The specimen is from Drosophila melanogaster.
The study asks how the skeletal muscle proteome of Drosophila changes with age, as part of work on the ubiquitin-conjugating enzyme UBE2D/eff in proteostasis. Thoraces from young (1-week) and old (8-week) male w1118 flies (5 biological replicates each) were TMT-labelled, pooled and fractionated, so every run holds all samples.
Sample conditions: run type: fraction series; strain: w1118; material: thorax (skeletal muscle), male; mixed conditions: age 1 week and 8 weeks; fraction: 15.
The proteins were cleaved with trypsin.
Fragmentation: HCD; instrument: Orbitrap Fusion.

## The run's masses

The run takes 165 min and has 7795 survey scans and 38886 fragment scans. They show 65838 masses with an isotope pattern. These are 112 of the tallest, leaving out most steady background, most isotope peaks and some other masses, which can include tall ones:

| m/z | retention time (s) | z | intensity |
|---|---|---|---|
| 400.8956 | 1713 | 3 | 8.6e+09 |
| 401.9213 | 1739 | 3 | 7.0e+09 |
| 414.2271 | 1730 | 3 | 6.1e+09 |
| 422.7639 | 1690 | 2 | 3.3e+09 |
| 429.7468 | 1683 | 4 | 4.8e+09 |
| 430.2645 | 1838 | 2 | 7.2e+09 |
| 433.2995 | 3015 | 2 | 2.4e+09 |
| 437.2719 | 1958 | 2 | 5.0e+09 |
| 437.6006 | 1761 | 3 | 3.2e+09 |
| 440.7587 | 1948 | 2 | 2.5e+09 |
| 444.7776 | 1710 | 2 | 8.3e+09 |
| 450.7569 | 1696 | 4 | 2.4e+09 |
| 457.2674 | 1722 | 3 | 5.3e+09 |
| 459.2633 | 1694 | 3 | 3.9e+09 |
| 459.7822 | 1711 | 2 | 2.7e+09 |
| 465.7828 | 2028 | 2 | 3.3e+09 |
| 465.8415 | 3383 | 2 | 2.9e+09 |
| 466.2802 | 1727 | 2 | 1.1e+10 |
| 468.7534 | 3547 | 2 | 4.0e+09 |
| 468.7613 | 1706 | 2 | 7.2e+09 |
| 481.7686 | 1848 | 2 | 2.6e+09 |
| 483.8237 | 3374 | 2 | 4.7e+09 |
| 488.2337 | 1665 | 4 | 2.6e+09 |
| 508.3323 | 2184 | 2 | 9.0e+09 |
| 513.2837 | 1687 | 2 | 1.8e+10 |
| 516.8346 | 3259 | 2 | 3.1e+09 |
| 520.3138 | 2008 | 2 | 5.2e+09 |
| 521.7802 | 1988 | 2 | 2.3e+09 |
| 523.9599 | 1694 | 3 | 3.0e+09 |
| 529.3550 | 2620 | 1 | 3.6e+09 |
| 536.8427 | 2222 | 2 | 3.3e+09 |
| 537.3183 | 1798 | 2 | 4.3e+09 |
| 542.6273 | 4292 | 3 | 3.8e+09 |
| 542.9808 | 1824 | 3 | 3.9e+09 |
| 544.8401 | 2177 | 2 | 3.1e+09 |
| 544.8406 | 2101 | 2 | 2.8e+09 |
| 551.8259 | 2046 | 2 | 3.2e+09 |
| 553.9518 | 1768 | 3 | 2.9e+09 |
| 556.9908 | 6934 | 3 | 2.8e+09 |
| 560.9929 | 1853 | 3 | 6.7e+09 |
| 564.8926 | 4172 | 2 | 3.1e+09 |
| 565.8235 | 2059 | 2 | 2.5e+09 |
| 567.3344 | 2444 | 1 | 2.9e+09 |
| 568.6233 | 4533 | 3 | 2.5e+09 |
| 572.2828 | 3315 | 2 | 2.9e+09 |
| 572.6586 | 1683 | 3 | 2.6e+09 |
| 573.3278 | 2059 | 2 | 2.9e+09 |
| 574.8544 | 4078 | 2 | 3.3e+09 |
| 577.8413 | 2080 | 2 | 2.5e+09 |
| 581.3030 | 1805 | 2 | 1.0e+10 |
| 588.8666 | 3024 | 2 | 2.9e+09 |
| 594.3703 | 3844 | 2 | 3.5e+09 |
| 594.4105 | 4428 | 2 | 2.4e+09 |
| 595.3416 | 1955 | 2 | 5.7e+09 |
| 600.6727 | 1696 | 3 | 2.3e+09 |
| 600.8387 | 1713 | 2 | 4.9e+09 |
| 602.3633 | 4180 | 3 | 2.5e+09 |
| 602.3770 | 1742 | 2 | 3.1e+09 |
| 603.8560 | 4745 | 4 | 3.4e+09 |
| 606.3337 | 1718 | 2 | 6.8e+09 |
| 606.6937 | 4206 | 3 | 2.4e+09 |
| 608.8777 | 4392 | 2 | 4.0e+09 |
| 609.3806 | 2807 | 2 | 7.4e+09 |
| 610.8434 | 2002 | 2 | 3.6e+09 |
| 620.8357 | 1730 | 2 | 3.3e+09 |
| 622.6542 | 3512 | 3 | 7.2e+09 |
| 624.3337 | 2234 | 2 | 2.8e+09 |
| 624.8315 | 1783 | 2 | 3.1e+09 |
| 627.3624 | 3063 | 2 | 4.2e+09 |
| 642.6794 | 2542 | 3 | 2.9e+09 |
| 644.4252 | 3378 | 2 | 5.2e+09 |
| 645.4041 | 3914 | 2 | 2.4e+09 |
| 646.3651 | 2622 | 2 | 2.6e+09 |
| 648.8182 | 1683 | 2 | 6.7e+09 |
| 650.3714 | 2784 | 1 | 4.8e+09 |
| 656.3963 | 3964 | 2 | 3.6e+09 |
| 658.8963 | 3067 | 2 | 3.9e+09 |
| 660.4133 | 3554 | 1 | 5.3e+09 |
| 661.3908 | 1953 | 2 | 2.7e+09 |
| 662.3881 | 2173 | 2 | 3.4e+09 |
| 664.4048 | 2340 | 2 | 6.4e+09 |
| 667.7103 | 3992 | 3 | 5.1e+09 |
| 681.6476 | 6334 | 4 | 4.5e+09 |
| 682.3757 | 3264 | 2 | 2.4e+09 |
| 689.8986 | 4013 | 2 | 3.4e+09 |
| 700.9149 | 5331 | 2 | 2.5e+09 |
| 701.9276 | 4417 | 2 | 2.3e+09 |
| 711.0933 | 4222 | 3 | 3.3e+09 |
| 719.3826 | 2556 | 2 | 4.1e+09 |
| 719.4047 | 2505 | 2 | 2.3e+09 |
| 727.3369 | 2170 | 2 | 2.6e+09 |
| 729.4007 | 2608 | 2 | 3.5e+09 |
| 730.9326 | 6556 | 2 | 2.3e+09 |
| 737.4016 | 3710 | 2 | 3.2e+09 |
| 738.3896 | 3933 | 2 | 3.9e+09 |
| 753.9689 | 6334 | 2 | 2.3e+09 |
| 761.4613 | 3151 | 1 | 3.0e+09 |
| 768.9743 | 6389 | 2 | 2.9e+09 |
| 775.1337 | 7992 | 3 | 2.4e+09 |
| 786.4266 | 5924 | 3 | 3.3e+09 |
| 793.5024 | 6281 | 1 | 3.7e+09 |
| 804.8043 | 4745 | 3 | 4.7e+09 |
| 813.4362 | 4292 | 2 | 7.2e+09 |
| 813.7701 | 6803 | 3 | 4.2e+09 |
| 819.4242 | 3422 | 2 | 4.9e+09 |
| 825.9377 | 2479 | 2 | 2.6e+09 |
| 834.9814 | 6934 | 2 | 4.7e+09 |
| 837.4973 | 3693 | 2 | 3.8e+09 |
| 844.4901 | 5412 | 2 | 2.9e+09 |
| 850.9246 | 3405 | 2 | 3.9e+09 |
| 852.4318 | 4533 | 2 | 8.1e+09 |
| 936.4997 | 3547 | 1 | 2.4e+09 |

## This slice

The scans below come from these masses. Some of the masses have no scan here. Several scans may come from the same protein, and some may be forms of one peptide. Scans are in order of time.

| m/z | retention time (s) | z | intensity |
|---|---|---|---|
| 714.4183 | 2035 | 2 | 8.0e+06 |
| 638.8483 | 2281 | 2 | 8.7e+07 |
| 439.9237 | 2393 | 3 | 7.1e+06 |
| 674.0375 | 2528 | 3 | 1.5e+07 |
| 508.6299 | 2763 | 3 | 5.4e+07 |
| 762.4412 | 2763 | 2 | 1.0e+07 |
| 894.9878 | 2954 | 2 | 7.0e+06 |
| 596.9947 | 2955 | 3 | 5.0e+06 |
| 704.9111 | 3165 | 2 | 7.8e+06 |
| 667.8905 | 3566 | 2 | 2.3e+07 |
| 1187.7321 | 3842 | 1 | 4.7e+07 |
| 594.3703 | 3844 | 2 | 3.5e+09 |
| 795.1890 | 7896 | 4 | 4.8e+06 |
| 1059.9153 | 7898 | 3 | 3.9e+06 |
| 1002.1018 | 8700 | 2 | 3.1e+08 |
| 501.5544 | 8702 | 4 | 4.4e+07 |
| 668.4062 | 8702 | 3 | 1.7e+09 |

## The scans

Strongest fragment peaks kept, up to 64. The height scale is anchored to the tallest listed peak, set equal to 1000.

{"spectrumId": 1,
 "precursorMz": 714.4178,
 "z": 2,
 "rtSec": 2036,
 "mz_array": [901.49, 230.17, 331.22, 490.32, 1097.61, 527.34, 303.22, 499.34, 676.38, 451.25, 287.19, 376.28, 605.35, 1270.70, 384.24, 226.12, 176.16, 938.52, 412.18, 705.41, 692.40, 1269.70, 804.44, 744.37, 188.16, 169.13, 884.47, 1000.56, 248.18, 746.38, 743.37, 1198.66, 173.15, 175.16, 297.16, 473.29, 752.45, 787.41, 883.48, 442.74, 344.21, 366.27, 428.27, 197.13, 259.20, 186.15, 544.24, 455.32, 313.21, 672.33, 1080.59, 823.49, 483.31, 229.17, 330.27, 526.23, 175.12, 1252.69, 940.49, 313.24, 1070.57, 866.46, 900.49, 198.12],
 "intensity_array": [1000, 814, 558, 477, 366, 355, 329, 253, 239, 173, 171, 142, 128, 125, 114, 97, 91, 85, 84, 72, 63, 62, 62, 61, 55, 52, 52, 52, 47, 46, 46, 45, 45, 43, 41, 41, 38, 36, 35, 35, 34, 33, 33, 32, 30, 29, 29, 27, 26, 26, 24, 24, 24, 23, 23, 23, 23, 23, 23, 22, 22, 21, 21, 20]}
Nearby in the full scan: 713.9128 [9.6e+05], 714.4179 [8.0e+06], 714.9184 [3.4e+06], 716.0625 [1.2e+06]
Peptide: [TMT6plex]-TPVPQADNK[TMT6plex] - 0.99
Fragment ions:
901.49: y6+
230.17: cleaved tag
331.22: b1+
490.32: y2+
1097.61: y8+
527.34: b3+
303.22: a1+
499.34: a3+
676.38: y4+
451.25: y6++
376.28: y1+
605.35: y3+
226.12: int PQ
938.52: b7+
412.18: int PQAD
705.41: parent-H2O++
804.44: y5+
169.13: int PV-CO
884.47: y6-NH3+
1000.56: y7+
297.16: int PQA
473.29: y2-NH3+
752.45: b5+
787.41: y5-NH3+
883.48: y6-H2O+
442.74: y6-NH3++
428.27: b2+
197.13: int PV
1080.59: y8-NH3+
823.49: b6+
526.23: int PQADN
198.12: int PQ-CO

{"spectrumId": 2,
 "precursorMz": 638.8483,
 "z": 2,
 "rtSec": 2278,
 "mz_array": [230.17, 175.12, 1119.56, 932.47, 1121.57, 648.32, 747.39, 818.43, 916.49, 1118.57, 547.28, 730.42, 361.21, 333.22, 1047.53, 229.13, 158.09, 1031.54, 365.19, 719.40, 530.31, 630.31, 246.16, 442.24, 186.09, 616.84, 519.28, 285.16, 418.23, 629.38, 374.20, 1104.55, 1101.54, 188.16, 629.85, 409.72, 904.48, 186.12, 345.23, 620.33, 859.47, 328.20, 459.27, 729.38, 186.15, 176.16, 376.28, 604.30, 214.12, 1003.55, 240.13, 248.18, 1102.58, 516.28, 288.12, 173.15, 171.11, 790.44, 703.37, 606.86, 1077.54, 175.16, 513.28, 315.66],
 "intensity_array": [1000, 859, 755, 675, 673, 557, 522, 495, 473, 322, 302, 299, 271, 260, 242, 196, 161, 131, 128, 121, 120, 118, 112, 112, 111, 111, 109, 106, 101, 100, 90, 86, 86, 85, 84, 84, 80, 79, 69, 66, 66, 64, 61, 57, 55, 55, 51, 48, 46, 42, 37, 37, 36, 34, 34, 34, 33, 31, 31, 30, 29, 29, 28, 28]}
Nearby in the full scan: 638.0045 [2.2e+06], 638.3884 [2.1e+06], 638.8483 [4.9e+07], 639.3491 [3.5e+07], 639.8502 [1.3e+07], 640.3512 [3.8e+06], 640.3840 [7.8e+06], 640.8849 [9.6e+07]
Peptide: [TMT6plex]-MGETVANVAR - 0.99
Fragment ions:
230.17: cleaved tag
175.12: y1+
932.47: b7+
648.32: b4+
747.39: b5+
818.43: b6+
916.49: y9+
547.28: b3+
730.42: y7+
361.21: b1+
333.22: a1+
229.13: y2-NH3+
158.09: y1-NH3+
1031.54: b8+
719.40: a5+
530.31: y5+
630.31: b4-H2O+
246.16: y2+
442.24: y4-NH3+
186.09: int AN
519.28: a3+
285.16: int VAN
418.23: b2+
629.38: y6+
629.85: parent-H2O++
904.48: a7+
186.12: int NV-CO
345.23: y3+
620.33: a4+
859.47: y8+
328.20: y3-NH3+
459.27: y4+
729.38: b5-H2O+
214.12: int NV
1003.55: a8+
1102.58: b9+
288.12: int GET
171.11: int VA
790.44: a6+
513.28: y5-NH3+

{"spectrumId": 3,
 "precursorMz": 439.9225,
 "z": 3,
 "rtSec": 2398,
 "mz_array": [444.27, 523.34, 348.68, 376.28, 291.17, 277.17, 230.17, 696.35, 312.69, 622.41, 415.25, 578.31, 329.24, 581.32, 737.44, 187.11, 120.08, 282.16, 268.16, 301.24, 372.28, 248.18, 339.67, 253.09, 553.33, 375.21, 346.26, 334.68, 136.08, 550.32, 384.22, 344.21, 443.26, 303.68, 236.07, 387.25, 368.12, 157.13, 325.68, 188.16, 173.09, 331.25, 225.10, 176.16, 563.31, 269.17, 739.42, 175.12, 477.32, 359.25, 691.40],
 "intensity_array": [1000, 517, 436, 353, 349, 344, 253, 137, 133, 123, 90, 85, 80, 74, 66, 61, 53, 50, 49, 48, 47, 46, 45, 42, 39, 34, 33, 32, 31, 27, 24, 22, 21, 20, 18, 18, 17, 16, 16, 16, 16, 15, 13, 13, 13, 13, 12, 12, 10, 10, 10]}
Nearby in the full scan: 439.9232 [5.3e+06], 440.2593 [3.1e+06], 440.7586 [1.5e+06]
Peptide: [TMT6plex]-VDHDVFK[TMT6plex] - 0.99
Fragment ions:
444.27: b2+
523.34: y2+
348.68: b4++
376.28: y1+
291.17: b3++
230.17: cleaved tag
696.35: b4+
622.41: y3+
329.24: b1+
581.32: b3+
737.44: y4+
120.08: Imm-F
282.16: b3-H2O++
301.24: a1+
339.67: b4-H2O++
253.09: int DH
553.33: a3+
368.12: int DHD
225.10: int DH-CO
563.31: b3-H2O+
359.25: y1-NH3+

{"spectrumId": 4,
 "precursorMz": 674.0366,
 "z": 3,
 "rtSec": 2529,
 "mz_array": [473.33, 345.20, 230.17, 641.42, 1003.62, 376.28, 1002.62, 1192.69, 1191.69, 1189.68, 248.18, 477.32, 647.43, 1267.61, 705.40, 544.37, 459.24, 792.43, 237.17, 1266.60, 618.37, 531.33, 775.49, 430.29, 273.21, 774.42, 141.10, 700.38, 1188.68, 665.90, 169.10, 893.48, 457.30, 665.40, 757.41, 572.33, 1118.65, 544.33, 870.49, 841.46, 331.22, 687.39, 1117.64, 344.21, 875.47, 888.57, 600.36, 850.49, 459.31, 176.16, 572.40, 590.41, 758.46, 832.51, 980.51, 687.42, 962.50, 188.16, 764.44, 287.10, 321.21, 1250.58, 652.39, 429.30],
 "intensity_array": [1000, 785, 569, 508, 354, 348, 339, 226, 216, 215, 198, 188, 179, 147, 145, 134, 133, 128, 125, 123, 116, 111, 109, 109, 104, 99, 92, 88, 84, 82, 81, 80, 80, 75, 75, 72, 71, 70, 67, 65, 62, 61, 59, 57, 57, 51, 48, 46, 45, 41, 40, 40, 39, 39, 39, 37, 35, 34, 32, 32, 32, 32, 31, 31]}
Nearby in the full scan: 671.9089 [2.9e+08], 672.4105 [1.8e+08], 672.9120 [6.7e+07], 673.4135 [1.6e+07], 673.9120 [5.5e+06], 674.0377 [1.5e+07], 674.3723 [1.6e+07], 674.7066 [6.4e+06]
Peptide: [TMT6plex]-TVTSSSTSNGDLPAPK[TMT6plex] - 0.99
Fragment ions:
473.33: y2+
230.17: cleaved tag
641.42: y4+
376.28: y1+
1267.61: b11+ iso1
705.40: b5+
544.37: y3+
792.43: b6+
237.17: y2++
1266.60: b11+
618.37: b4+
531.33: b3+
430.29: b2+
774.42: b6-H2O+
893.48: b7+
331.22: b1+
687.39: b5-H2O+
875.47: b7-H2O+
600.36: b4-H2O+
980.51: b8+
962.50: b8-H2O+
764.44: a6+
287.10: int NGD
321.21: y4++

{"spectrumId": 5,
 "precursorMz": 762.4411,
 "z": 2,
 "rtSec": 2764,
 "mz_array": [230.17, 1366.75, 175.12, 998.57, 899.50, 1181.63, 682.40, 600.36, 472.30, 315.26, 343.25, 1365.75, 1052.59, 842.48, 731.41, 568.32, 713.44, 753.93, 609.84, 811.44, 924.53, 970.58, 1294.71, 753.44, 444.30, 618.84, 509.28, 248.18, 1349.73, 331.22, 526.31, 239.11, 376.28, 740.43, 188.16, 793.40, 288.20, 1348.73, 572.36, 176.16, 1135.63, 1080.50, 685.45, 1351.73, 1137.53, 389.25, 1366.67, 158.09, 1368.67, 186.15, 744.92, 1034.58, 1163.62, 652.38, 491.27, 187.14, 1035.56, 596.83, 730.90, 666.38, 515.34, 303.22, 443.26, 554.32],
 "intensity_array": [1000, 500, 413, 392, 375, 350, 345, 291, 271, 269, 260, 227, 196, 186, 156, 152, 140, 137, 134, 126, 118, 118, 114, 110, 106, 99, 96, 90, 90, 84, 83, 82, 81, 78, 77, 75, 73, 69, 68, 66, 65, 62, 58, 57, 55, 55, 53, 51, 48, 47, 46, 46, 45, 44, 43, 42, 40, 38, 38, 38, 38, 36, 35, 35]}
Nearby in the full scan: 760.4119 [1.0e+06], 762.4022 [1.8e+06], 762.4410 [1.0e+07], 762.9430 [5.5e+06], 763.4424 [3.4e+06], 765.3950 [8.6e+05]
Peptide: [TMT6plex]-IEQIEGVHTIR - 0.99
Fragment ions:
230.17: cleaved tag
175.12: y1+
998.57: b7+
899.50: b6+
1181.63: y10+
682.40: y6+
600.36: b3+
472.30: b2+
315.26: a1+
343.25: b1+
1052.59: y9+
842.48: b5+
568.32: b8++
713.44: b4+
753.93: parent-NH3++
609.84: b9-H2O++
811.44: y7+
924.53: y8+
970.58: a7+
753.44: parent-H2O++
444.30: a2+
618.84: b9++
509.28: y4-NH3+
526.31: y4+
239.11: int HT
288.20: y2+
572.36: a3+
1135.63: b8+
685.45: a4+
389.25: y3+
158.09: y1-NH3+
1034.58: y9-H2O+
1163.62: y10-H2O+
1035.56: y9-NH3+
666.38: b10-H2O++

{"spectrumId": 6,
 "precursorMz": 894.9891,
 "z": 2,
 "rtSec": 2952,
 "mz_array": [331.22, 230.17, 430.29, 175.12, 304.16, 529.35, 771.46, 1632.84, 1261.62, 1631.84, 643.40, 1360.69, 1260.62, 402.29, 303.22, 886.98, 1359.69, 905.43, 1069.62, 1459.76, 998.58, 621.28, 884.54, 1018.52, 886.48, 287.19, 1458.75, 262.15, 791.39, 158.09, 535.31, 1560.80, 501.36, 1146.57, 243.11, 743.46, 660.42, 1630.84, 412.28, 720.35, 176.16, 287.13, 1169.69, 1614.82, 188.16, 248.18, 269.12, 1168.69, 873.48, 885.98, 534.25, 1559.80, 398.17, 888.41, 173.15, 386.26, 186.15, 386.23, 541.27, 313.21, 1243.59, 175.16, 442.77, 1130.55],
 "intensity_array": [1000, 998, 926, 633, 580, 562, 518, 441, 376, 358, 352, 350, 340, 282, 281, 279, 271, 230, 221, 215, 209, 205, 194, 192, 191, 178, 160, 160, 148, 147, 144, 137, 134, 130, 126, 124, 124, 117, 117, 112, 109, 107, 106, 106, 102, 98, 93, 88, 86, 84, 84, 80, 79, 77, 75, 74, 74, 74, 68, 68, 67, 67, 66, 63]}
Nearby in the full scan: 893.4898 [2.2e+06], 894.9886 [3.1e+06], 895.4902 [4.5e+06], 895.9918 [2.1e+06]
Peptide: [TMT6plex]-TVVNQLNAVSTEER - 0.99
Fragment ions:
331.22: b1+
230.17: cleaved tag
430.29: b2+
175.12: y1+
304.16: y2+
529.35: b3+
771.46: b5+
1261.62: y11+ iso1
643.40: b4+
1360.69: y12+ iso1
1260.62: y11+
402.29: a2+
303.22: a1+
886.98: parent-NH3++ iso1
1359.69: y12+
905.43: y8+
1069.62: b8+
1459.76: y13+ iso1
998.58: b7+
621.28: y5+
884.54: b6+
1018.52: y9+
886.48: parent-NH3++
1458.75: y13+
791.39: y7+
158.09: y1-NH3+
501.36: a3+
1146.57: y10+
243.11: int NQ
743.46: a5+
412.28: b2-H2O+
720.35: y6+
287.13: y2-NH3+
1169.69: b9+ iso1
1168.69: b9+
885.98: parent-H2O++
534.25: y4+
888.41: y8-NH3+
1243.59: y11-NH3+

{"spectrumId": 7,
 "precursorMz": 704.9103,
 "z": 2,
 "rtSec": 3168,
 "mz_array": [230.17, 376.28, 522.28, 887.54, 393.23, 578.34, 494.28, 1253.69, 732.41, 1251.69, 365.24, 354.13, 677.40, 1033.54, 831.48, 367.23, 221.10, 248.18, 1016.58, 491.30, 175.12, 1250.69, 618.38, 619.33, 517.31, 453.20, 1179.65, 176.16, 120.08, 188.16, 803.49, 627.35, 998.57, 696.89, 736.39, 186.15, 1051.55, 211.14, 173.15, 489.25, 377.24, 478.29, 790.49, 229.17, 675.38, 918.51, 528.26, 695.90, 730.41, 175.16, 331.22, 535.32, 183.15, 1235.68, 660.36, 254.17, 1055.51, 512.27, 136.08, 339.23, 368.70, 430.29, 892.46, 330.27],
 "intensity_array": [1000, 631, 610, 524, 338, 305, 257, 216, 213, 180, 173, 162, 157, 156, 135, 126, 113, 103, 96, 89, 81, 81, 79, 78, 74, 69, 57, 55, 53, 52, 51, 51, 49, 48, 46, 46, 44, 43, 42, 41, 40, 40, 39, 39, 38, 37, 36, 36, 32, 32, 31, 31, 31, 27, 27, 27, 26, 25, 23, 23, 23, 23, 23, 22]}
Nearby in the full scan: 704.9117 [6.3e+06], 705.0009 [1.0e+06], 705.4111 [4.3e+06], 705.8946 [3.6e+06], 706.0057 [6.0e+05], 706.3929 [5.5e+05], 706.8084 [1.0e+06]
Peptide: [TMT6plex]-YEPLVSDK[TMT6plex] - 0.99
Fragment ions:
230.17: cleaved tag
376.28: y1+
522.28: b2+
887.54: y6+
393.23: b1+
578.34: y3+
494.28: a2+
732.41: b4+
365.24: a1+
677.40: y4+
1033.54: b7+
831.48: b5+
1016.58: y7+
491.30: y2+
619.33: b3+
803.49: a5+
998.57: y7-H2O+
211.14: int PL
790.49: y5+
918.51: b6+
695.90: parent-H2O++
183.15: int PL-CO
512.27: int PLVSD
136.08: Imm-Y

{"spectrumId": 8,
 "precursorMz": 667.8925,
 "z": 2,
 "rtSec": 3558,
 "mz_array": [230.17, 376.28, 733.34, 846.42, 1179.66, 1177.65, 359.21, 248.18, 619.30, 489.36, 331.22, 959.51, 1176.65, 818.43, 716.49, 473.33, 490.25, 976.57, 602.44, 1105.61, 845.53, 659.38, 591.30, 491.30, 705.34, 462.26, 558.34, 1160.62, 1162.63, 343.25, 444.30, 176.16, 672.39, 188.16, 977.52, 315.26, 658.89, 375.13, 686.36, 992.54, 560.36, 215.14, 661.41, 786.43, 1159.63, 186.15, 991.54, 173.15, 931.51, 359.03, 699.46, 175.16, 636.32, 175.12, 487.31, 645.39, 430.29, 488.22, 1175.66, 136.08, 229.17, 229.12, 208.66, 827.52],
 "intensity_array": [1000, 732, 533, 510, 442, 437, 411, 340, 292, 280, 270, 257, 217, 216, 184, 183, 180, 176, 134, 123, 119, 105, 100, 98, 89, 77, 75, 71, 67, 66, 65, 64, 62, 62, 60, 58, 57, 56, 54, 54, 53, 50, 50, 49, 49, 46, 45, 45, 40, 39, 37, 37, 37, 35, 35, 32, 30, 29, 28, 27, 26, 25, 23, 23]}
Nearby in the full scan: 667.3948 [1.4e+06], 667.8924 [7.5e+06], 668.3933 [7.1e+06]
Peptide: [TMT6plex]-EMENLIK[TMT6plex] - 0.99
Fragment ions:
230.17: cleaved tag
376.28: y1+
733.34: b4+
846.42: b5+
359.21: b1+
619.30: b3+
489.36: y2+
331.22: a1+
959.51: b6+
818.43: a5+
716.49: y4+
490.25: b2+
976.57: y6+
602.44: y3+
845.53: y5+
659.38: parent-NH3++
591.30: a3+
705.34: a4+
462.26: a2+
658.89: parent-H2O++
375.13: int MEN
931.51: a6+
699.46: y4-NH3+
488.22: int MENL
827.52: y5-H2O+
Apparently also in the isolation window: [TMT6plex]-ISGWTSPK[TMT6plex] (2+), giving b2+ 430.29, y2+ 473.33, b3+ 487.31, y3+ 560.36, y4+ 661.41, y7+ 991.54

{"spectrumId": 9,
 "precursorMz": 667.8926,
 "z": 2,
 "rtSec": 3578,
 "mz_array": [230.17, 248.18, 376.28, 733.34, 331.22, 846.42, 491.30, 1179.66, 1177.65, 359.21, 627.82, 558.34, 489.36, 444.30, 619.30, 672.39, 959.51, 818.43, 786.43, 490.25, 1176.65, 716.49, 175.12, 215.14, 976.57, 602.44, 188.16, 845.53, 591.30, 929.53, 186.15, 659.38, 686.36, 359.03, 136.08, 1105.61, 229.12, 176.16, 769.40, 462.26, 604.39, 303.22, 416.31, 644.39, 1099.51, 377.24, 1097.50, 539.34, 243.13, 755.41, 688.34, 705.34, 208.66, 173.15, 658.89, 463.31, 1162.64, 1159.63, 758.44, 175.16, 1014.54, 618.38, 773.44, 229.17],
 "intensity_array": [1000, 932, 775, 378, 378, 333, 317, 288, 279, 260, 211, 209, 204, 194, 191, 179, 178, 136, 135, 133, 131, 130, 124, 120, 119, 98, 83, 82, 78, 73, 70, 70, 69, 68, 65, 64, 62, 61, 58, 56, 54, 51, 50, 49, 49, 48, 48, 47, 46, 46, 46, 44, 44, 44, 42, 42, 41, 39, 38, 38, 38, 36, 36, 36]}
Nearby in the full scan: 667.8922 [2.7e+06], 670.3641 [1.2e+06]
The same precursor as scan 8 and at about the same time. The peaks in common include that scan's b5+, b6+, y1+, y2+, y3+, y4+, y5+ and y6+.
Peptide: [TMT6plex]-EMENLIK[TMT6plex] - 0.99
Fragment ions:
230.17: cleaved tag
376.28: y1+
733.34: b4+
331.22: a1+
846.42: b5+
359.21: b1+
489.36: y2+
619.30: b3+
959.51: b6+
818.43: a5+
490.25: b2+
716.49: y4+
976.57: y6+
602.44: y3+
845.53: y5+
591.30: a3+
659.38: parent-NH3++
462.26: a2+
705.34: a4+
658.89: parent-H2O++

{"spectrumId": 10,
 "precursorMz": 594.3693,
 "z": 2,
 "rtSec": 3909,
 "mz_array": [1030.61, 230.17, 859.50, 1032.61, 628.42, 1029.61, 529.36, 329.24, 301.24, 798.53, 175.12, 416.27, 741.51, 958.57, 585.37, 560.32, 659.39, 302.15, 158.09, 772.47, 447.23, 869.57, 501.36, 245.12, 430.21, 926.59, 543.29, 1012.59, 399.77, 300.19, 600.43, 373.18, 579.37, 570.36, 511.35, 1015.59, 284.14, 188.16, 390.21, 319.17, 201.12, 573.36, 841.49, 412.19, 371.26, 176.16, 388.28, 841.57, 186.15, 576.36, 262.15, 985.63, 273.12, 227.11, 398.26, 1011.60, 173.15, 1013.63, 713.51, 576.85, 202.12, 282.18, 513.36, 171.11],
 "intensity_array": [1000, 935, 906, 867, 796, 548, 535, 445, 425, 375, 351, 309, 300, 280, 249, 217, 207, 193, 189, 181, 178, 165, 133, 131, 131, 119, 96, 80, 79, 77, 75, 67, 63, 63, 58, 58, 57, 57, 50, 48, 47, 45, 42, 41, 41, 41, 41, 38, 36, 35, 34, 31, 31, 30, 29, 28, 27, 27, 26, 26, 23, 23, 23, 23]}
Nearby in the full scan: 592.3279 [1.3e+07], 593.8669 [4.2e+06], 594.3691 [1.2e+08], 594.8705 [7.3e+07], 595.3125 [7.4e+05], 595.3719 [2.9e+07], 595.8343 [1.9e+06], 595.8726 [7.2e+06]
Peptide: [TMT6plex]-VSLVLGAGSR - 0.99
Fragment ions:
230.17: cleaved tag
859.50: y9+
628.42: b4+
529.36: b3+
329.24: b1+
301.24: a1+
798.53: b6+
175.12: y1+
416.27: b2+
741.51: b5+
585.37: parent-H2O++
560.32: y6+
659.39: y7+
302.15: y3-NH3+
158.09: y1-NH3+
772.47: y8+
447.23: y5+
869.57: b7+
501.36: a3+
245.12: y2-NH3+
430.21: y5-NH3+
926.59: b8+
543.29: y6-NH3+
300.19: int SLV
600.43: a4+
373.18: y4-NH3+
511.35: b3-H2O+
390.21: y4+
319.17: y3+
201.12: int SL
841.49: y9-H2O+
388.28: a2+
841.57: a7+
262.15: y2+
985.63: a9+
273.12: int GAGS
398.26: b2-H2O+
1013.63: b9+
713.51: a5+
282.18: int SLV-H2O
171.11: int LG

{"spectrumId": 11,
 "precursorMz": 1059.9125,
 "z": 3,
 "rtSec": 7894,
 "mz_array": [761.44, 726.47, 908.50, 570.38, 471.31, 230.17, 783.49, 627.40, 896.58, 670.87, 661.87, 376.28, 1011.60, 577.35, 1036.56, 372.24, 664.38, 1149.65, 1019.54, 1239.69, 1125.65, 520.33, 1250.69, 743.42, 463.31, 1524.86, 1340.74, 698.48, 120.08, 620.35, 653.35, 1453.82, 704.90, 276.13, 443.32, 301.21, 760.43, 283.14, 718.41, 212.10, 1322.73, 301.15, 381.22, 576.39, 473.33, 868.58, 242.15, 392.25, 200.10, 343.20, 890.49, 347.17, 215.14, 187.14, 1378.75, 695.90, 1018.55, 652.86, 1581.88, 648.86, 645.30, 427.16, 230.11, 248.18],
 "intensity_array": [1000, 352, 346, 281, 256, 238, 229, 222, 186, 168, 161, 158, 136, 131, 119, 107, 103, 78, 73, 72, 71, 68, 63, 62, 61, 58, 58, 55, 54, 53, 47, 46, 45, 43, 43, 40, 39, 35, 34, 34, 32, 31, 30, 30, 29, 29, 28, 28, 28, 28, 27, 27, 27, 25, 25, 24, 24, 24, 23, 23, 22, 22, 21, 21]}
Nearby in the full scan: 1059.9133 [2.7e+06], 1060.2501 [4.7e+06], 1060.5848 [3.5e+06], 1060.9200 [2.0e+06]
Peptide: [TMT6plex]-AAVVGVGIDNNTLAGFAQTLQFPSGGSK[TMT6plex] - 0.99
Fragment ions:
761.44: y6+
726.47: b6+
908.50: y7+
570.38: b4+
471.31: b3+
230.17: cleaved tag
783.49: b7+
627.40: b5+
896.58: b8+
376.28: y1+
1011.60: b9+
577.35: y4+
1036.56: y8+
372.24: b2+
664.38: y5+
1149.65: y9+
1019.54: y8-NH3+
1239.69: b11+
1125.65: b10+
520.33: y3+
1250.69: y10+
743.42: y6-H2O+
463.31: y2+
1524.86: b14+
1340.74: b12+
698.48: a6+
120.08: Imm-F
1453.82: b13+
276.13: int QF
443.32: a3+
301.21: b1+
283.14: int AQT-H2O
212.10: int QT-H2O
1322.73: b12-H2O+
301.15: int AQT
381.22: y6++
868.58: a8+
242.15: int LQ
200.10: int AQ
343.20: int QTL
890.49: y7-H2O+
347.17: int FAQ
215.14: int TL
187.14: int TL-CO
1378.75: y11+
1018.55: y8-H2O+
1581.88: b15+
230.11: int QT

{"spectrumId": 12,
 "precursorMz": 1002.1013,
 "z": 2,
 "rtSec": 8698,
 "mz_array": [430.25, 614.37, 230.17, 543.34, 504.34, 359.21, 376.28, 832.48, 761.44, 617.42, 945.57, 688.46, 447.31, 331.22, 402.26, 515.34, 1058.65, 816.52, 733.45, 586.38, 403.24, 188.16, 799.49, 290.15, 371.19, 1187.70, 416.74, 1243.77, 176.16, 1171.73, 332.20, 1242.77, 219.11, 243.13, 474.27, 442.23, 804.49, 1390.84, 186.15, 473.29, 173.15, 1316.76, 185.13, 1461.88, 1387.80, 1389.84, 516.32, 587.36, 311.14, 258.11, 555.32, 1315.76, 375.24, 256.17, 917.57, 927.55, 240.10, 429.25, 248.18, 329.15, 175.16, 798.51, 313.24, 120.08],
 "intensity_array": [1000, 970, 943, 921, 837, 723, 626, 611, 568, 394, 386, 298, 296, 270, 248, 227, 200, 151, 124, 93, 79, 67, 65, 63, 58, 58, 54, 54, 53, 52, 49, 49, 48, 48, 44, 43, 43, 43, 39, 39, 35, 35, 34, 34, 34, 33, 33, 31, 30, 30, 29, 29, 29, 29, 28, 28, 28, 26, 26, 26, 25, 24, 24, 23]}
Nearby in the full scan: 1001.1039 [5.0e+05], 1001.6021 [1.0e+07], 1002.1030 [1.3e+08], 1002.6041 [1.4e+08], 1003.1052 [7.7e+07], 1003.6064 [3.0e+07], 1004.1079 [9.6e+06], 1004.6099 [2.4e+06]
Peptide: [TMT6plex]-EALAFAILEQALGAK[TMT6plex] - 0.99
Fragment ions:
430.25: b2+
614.37: b4+
230.17: cleaved tag
543.34: b3+
504.34: y3+
359.21: b1+
376.28: y1+
832.48: b6+
761.44: b5+
617.42: y4+
945.57: b7+
688.46: y5+
447.31: y2+
331.22: a1+
402.26: a2+
515.34: a3+
1058.65: b8+
816.52: y6+
733.45: a5+
586.38: a4+
403.24: int ALAF
799.49: y6-NH3+
290.15: int AFA
371.19: int LEQ
1187.70: b9+
1243.77: y10+ iso1
1171.73: y9+
332.20: int LAF
1242.77: y10+
219.11: int AF
243.13: int LE
442.23: int LEQA
804.49: a6+
1390.84: y11+ iso1
473.29: y7++
1316.76: b10+ iso1
185.13: int AL
1389.84: y11+
311.14: int EQA-H2O
258.11: int EQ
1315.76: b10+
256.17: int ALA
917.57: a7+
927.55: b7-H2O+
240.10: int EQ-H2O
329.15: int EQA
120.08: Imm-F

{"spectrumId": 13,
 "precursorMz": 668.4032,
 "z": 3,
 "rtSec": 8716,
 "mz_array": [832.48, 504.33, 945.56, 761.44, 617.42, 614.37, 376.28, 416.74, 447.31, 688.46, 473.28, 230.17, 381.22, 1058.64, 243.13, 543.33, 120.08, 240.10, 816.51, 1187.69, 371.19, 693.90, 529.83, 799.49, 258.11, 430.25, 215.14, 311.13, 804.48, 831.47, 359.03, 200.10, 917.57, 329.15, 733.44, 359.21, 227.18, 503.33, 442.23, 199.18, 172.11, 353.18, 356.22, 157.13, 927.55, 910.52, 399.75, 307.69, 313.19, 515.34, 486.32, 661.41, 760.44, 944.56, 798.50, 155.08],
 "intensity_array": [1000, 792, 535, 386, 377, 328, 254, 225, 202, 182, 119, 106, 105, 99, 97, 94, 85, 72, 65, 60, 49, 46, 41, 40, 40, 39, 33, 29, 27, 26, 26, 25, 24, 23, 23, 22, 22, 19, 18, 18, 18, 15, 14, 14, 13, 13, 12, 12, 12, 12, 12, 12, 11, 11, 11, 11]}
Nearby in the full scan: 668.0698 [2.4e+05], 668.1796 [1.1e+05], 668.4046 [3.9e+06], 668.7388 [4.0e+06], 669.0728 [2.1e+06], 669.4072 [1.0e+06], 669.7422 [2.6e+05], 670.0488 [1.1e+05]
The same neutral mass as scan 12, in a different charge state and at about the same time. Recurring here: scan 12's b9+, y1+, y2+, y3+, y4+, y5+, y6+ and y7++.
Peptide: [TMT6plex]-EALAFAILEQALGAK[TMT6plex] - 0.99
Fragment ions:
832.48: b6+
504.33: y3+
945.56: b7+
761.44: b5+
617.42: y4+
614.37: b4+
376.28: y1+
447.31: y2+
688.46: y5+
473.28: y7++
230.17: cleaved tag
1058.64: b8+
243.13: int LE
543.33: b3+
120.08: Imm-F
240.10: int EQ-H2O
816.51: y6+
1187.69: b9+
371.19: int LEQ
529.83: y8++
799.49: y6-NH3+
258.11: int EQ
430.25: b2+
215.14: int LE-CO
311.13: int EQA-H2O
804.48: a6+
200.10: int QA
917.57: a7+
329.15: int EQA
733.44: a5+
359.21: b1+
227.18: int IL
442.23: int LEQA
199.18: int IL-CO
172.11: int QA-CO
353.18: int LEQ-H2O
356.22: int ILE
927.55: b7-H2O+
313.19: int QAL
515.34: a3+
486.32: y3-H2O+

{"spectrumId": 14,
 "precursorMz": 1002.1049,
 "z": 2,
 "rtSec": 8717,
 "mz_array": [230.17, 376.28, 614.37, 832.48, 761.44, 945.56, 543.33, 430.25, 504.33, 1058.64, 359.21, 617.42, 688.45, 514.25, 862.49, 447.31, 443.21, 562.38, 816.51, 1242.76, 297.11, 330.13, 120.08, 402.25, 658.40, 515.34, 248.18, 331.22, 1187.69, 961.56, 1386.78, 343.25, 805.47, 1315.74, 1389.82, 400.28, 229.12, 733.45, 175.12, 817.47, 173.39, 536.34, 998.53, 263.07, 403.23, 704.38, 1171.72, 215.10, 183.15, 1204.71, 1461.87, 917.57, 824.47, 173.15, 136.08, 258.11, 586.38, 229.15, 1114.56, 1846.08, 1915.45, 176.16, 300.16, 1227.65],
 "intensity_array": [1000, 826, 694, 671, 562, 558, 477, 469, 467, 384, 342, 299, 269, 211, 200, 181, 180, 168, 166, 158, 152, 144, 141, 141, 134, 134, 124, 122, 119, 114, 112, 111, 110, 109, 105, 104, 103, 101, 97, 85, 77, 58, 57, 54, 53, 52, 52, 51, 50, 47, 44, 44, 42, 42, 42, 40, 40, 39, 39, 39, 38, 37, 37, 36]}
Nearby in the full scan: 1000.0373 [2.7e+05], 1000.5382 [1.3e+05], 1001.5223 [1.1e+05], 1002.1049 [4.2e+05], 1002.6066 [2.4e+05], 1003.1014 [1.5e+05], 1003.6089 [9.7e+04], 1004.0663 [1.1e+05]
Same precursor as scan 12 and at about the same time. Recurring here: that scan's y2+, y3+, y4+, y5+, y6+, y9+, y10+ and y11+.
Peptide: [TMT6plex]-EALAFAILEQALGAK[TMT6plex] - 0.99
Fragment ions:
230.17: cleaved tag
376.28: y1+
614.37: b4+
832.48: b6+
761.44: b5+
945.56: b7+
543.33: b3+
430.25: b2+
504.33: y3+
1058.64: b8+
359.21: b1+
617.42: y4+
688.45: y5+
447.31: y2+
816.51: y6+
1242.76: y10+
120.08: Imm-F
402.25: a2+
515.34: a3+
331.22: a1+
1187.69: b9+
1386.78: b11+
1315.74: b10+
1389.82: y11+
733.45: a5+
403.23: int ALAF
1171.72: y9+
917.57: a7+
258.11: int EQ
586.38: a4+

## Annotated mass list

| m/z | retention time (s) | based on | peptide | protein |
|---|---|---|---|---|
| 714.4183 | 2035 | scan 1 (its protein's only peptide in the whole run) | [TMT6plex]-TPVPQADNK[TMT6plex] | FI03862p (B5RJM2) (rests on one peptide) |
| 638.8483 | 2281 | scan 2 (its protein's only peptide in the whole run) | [TMT6plex]-MGETVANVAR | CG17896 (rests on one peptide) |
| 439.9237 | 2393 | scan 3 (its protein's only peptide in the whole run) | [TMT6plex]-VDHDVFK[TMT6plex] | Endoplasmic reticulum-Golgi intermediate compartment protein 3 (Q9VUM3) (rests on one peptide) |
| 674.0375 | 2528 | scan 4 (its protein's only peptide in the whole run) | [TMT6plex]-TVTSSSTSNGDLPAPK[TMT6plex] | Sf3b1 (rests on one peptide) |
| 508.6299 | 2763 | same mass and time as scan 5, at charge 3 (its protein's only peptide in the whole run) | [TMT6plex]-IEQIEGVHTIR | key (rests on one peptide) |
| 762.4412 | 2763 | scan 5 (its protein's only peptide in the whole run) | [TMT6plex]-IEQIEGVHTIR | key (rests on one peptide) |
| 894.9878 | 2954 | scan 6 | [TMT6plex]-TVVNQLNAVSTEER | UQCR-C2 |
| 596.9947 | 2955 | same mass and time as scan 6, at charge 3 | [TMT6plex]-TVVNQLNAVSTEER | UQCR-C2 |
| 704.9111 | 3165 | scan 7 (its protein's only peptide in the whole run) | [TMT6plex]-YEPLVSDK[TMT6plex] | apyrase (Q9VZ33) (rests on one peptide) |
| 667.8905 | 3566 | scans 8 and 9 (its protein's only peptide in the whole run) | [TMT6plex]-EMENLIK[TMT6plex] | Thioredoxin domain-containing protein 17 (Q32V02) (rests on one peptide) |
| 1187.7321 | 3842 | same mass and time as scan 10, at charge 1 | [TMT6plex]-VSLVLGAGSR | UQCR-C2 |
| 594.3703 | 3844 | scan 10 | [TMT6plex]-VSLVLGAGSR | UQCR-C2 |
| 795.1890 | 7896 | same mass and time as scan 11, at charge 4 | [TMT6plex]-AAVVGVGIDNNTLAGFAQTLQFPSGGSK[TMT6plex] | UQCR-C2 |
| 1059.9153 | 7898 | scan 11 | [TMT6plex]-AAVVGVGIDNNTLAGFAQTLQFPSGGSK[TMT6plex] | UQCR-C2 |
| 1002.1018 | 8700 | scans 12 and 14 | [TMT6plex]-EALAFAILEQALGAK[TMT6plex] | UQCR-C2 |
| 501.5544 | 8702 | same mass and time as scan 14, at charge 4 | [TMT6plex]-EALAFAILEQALGAK[TMT6plex] | UQCR-C2 |
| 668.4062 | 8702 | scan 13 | [TMT6plex]-EALAFAILEQALGAK[TMT6plex] | UQCR-C2 |

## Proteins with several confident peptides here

- Scans 6, 10, 11, 12, 13 and 14: 4 peptides of AT02348p (UQCR-C2, Q9VV75). These scans cover residues 55-64, 150-163, 209-236 and 272-286 of its 440 residues.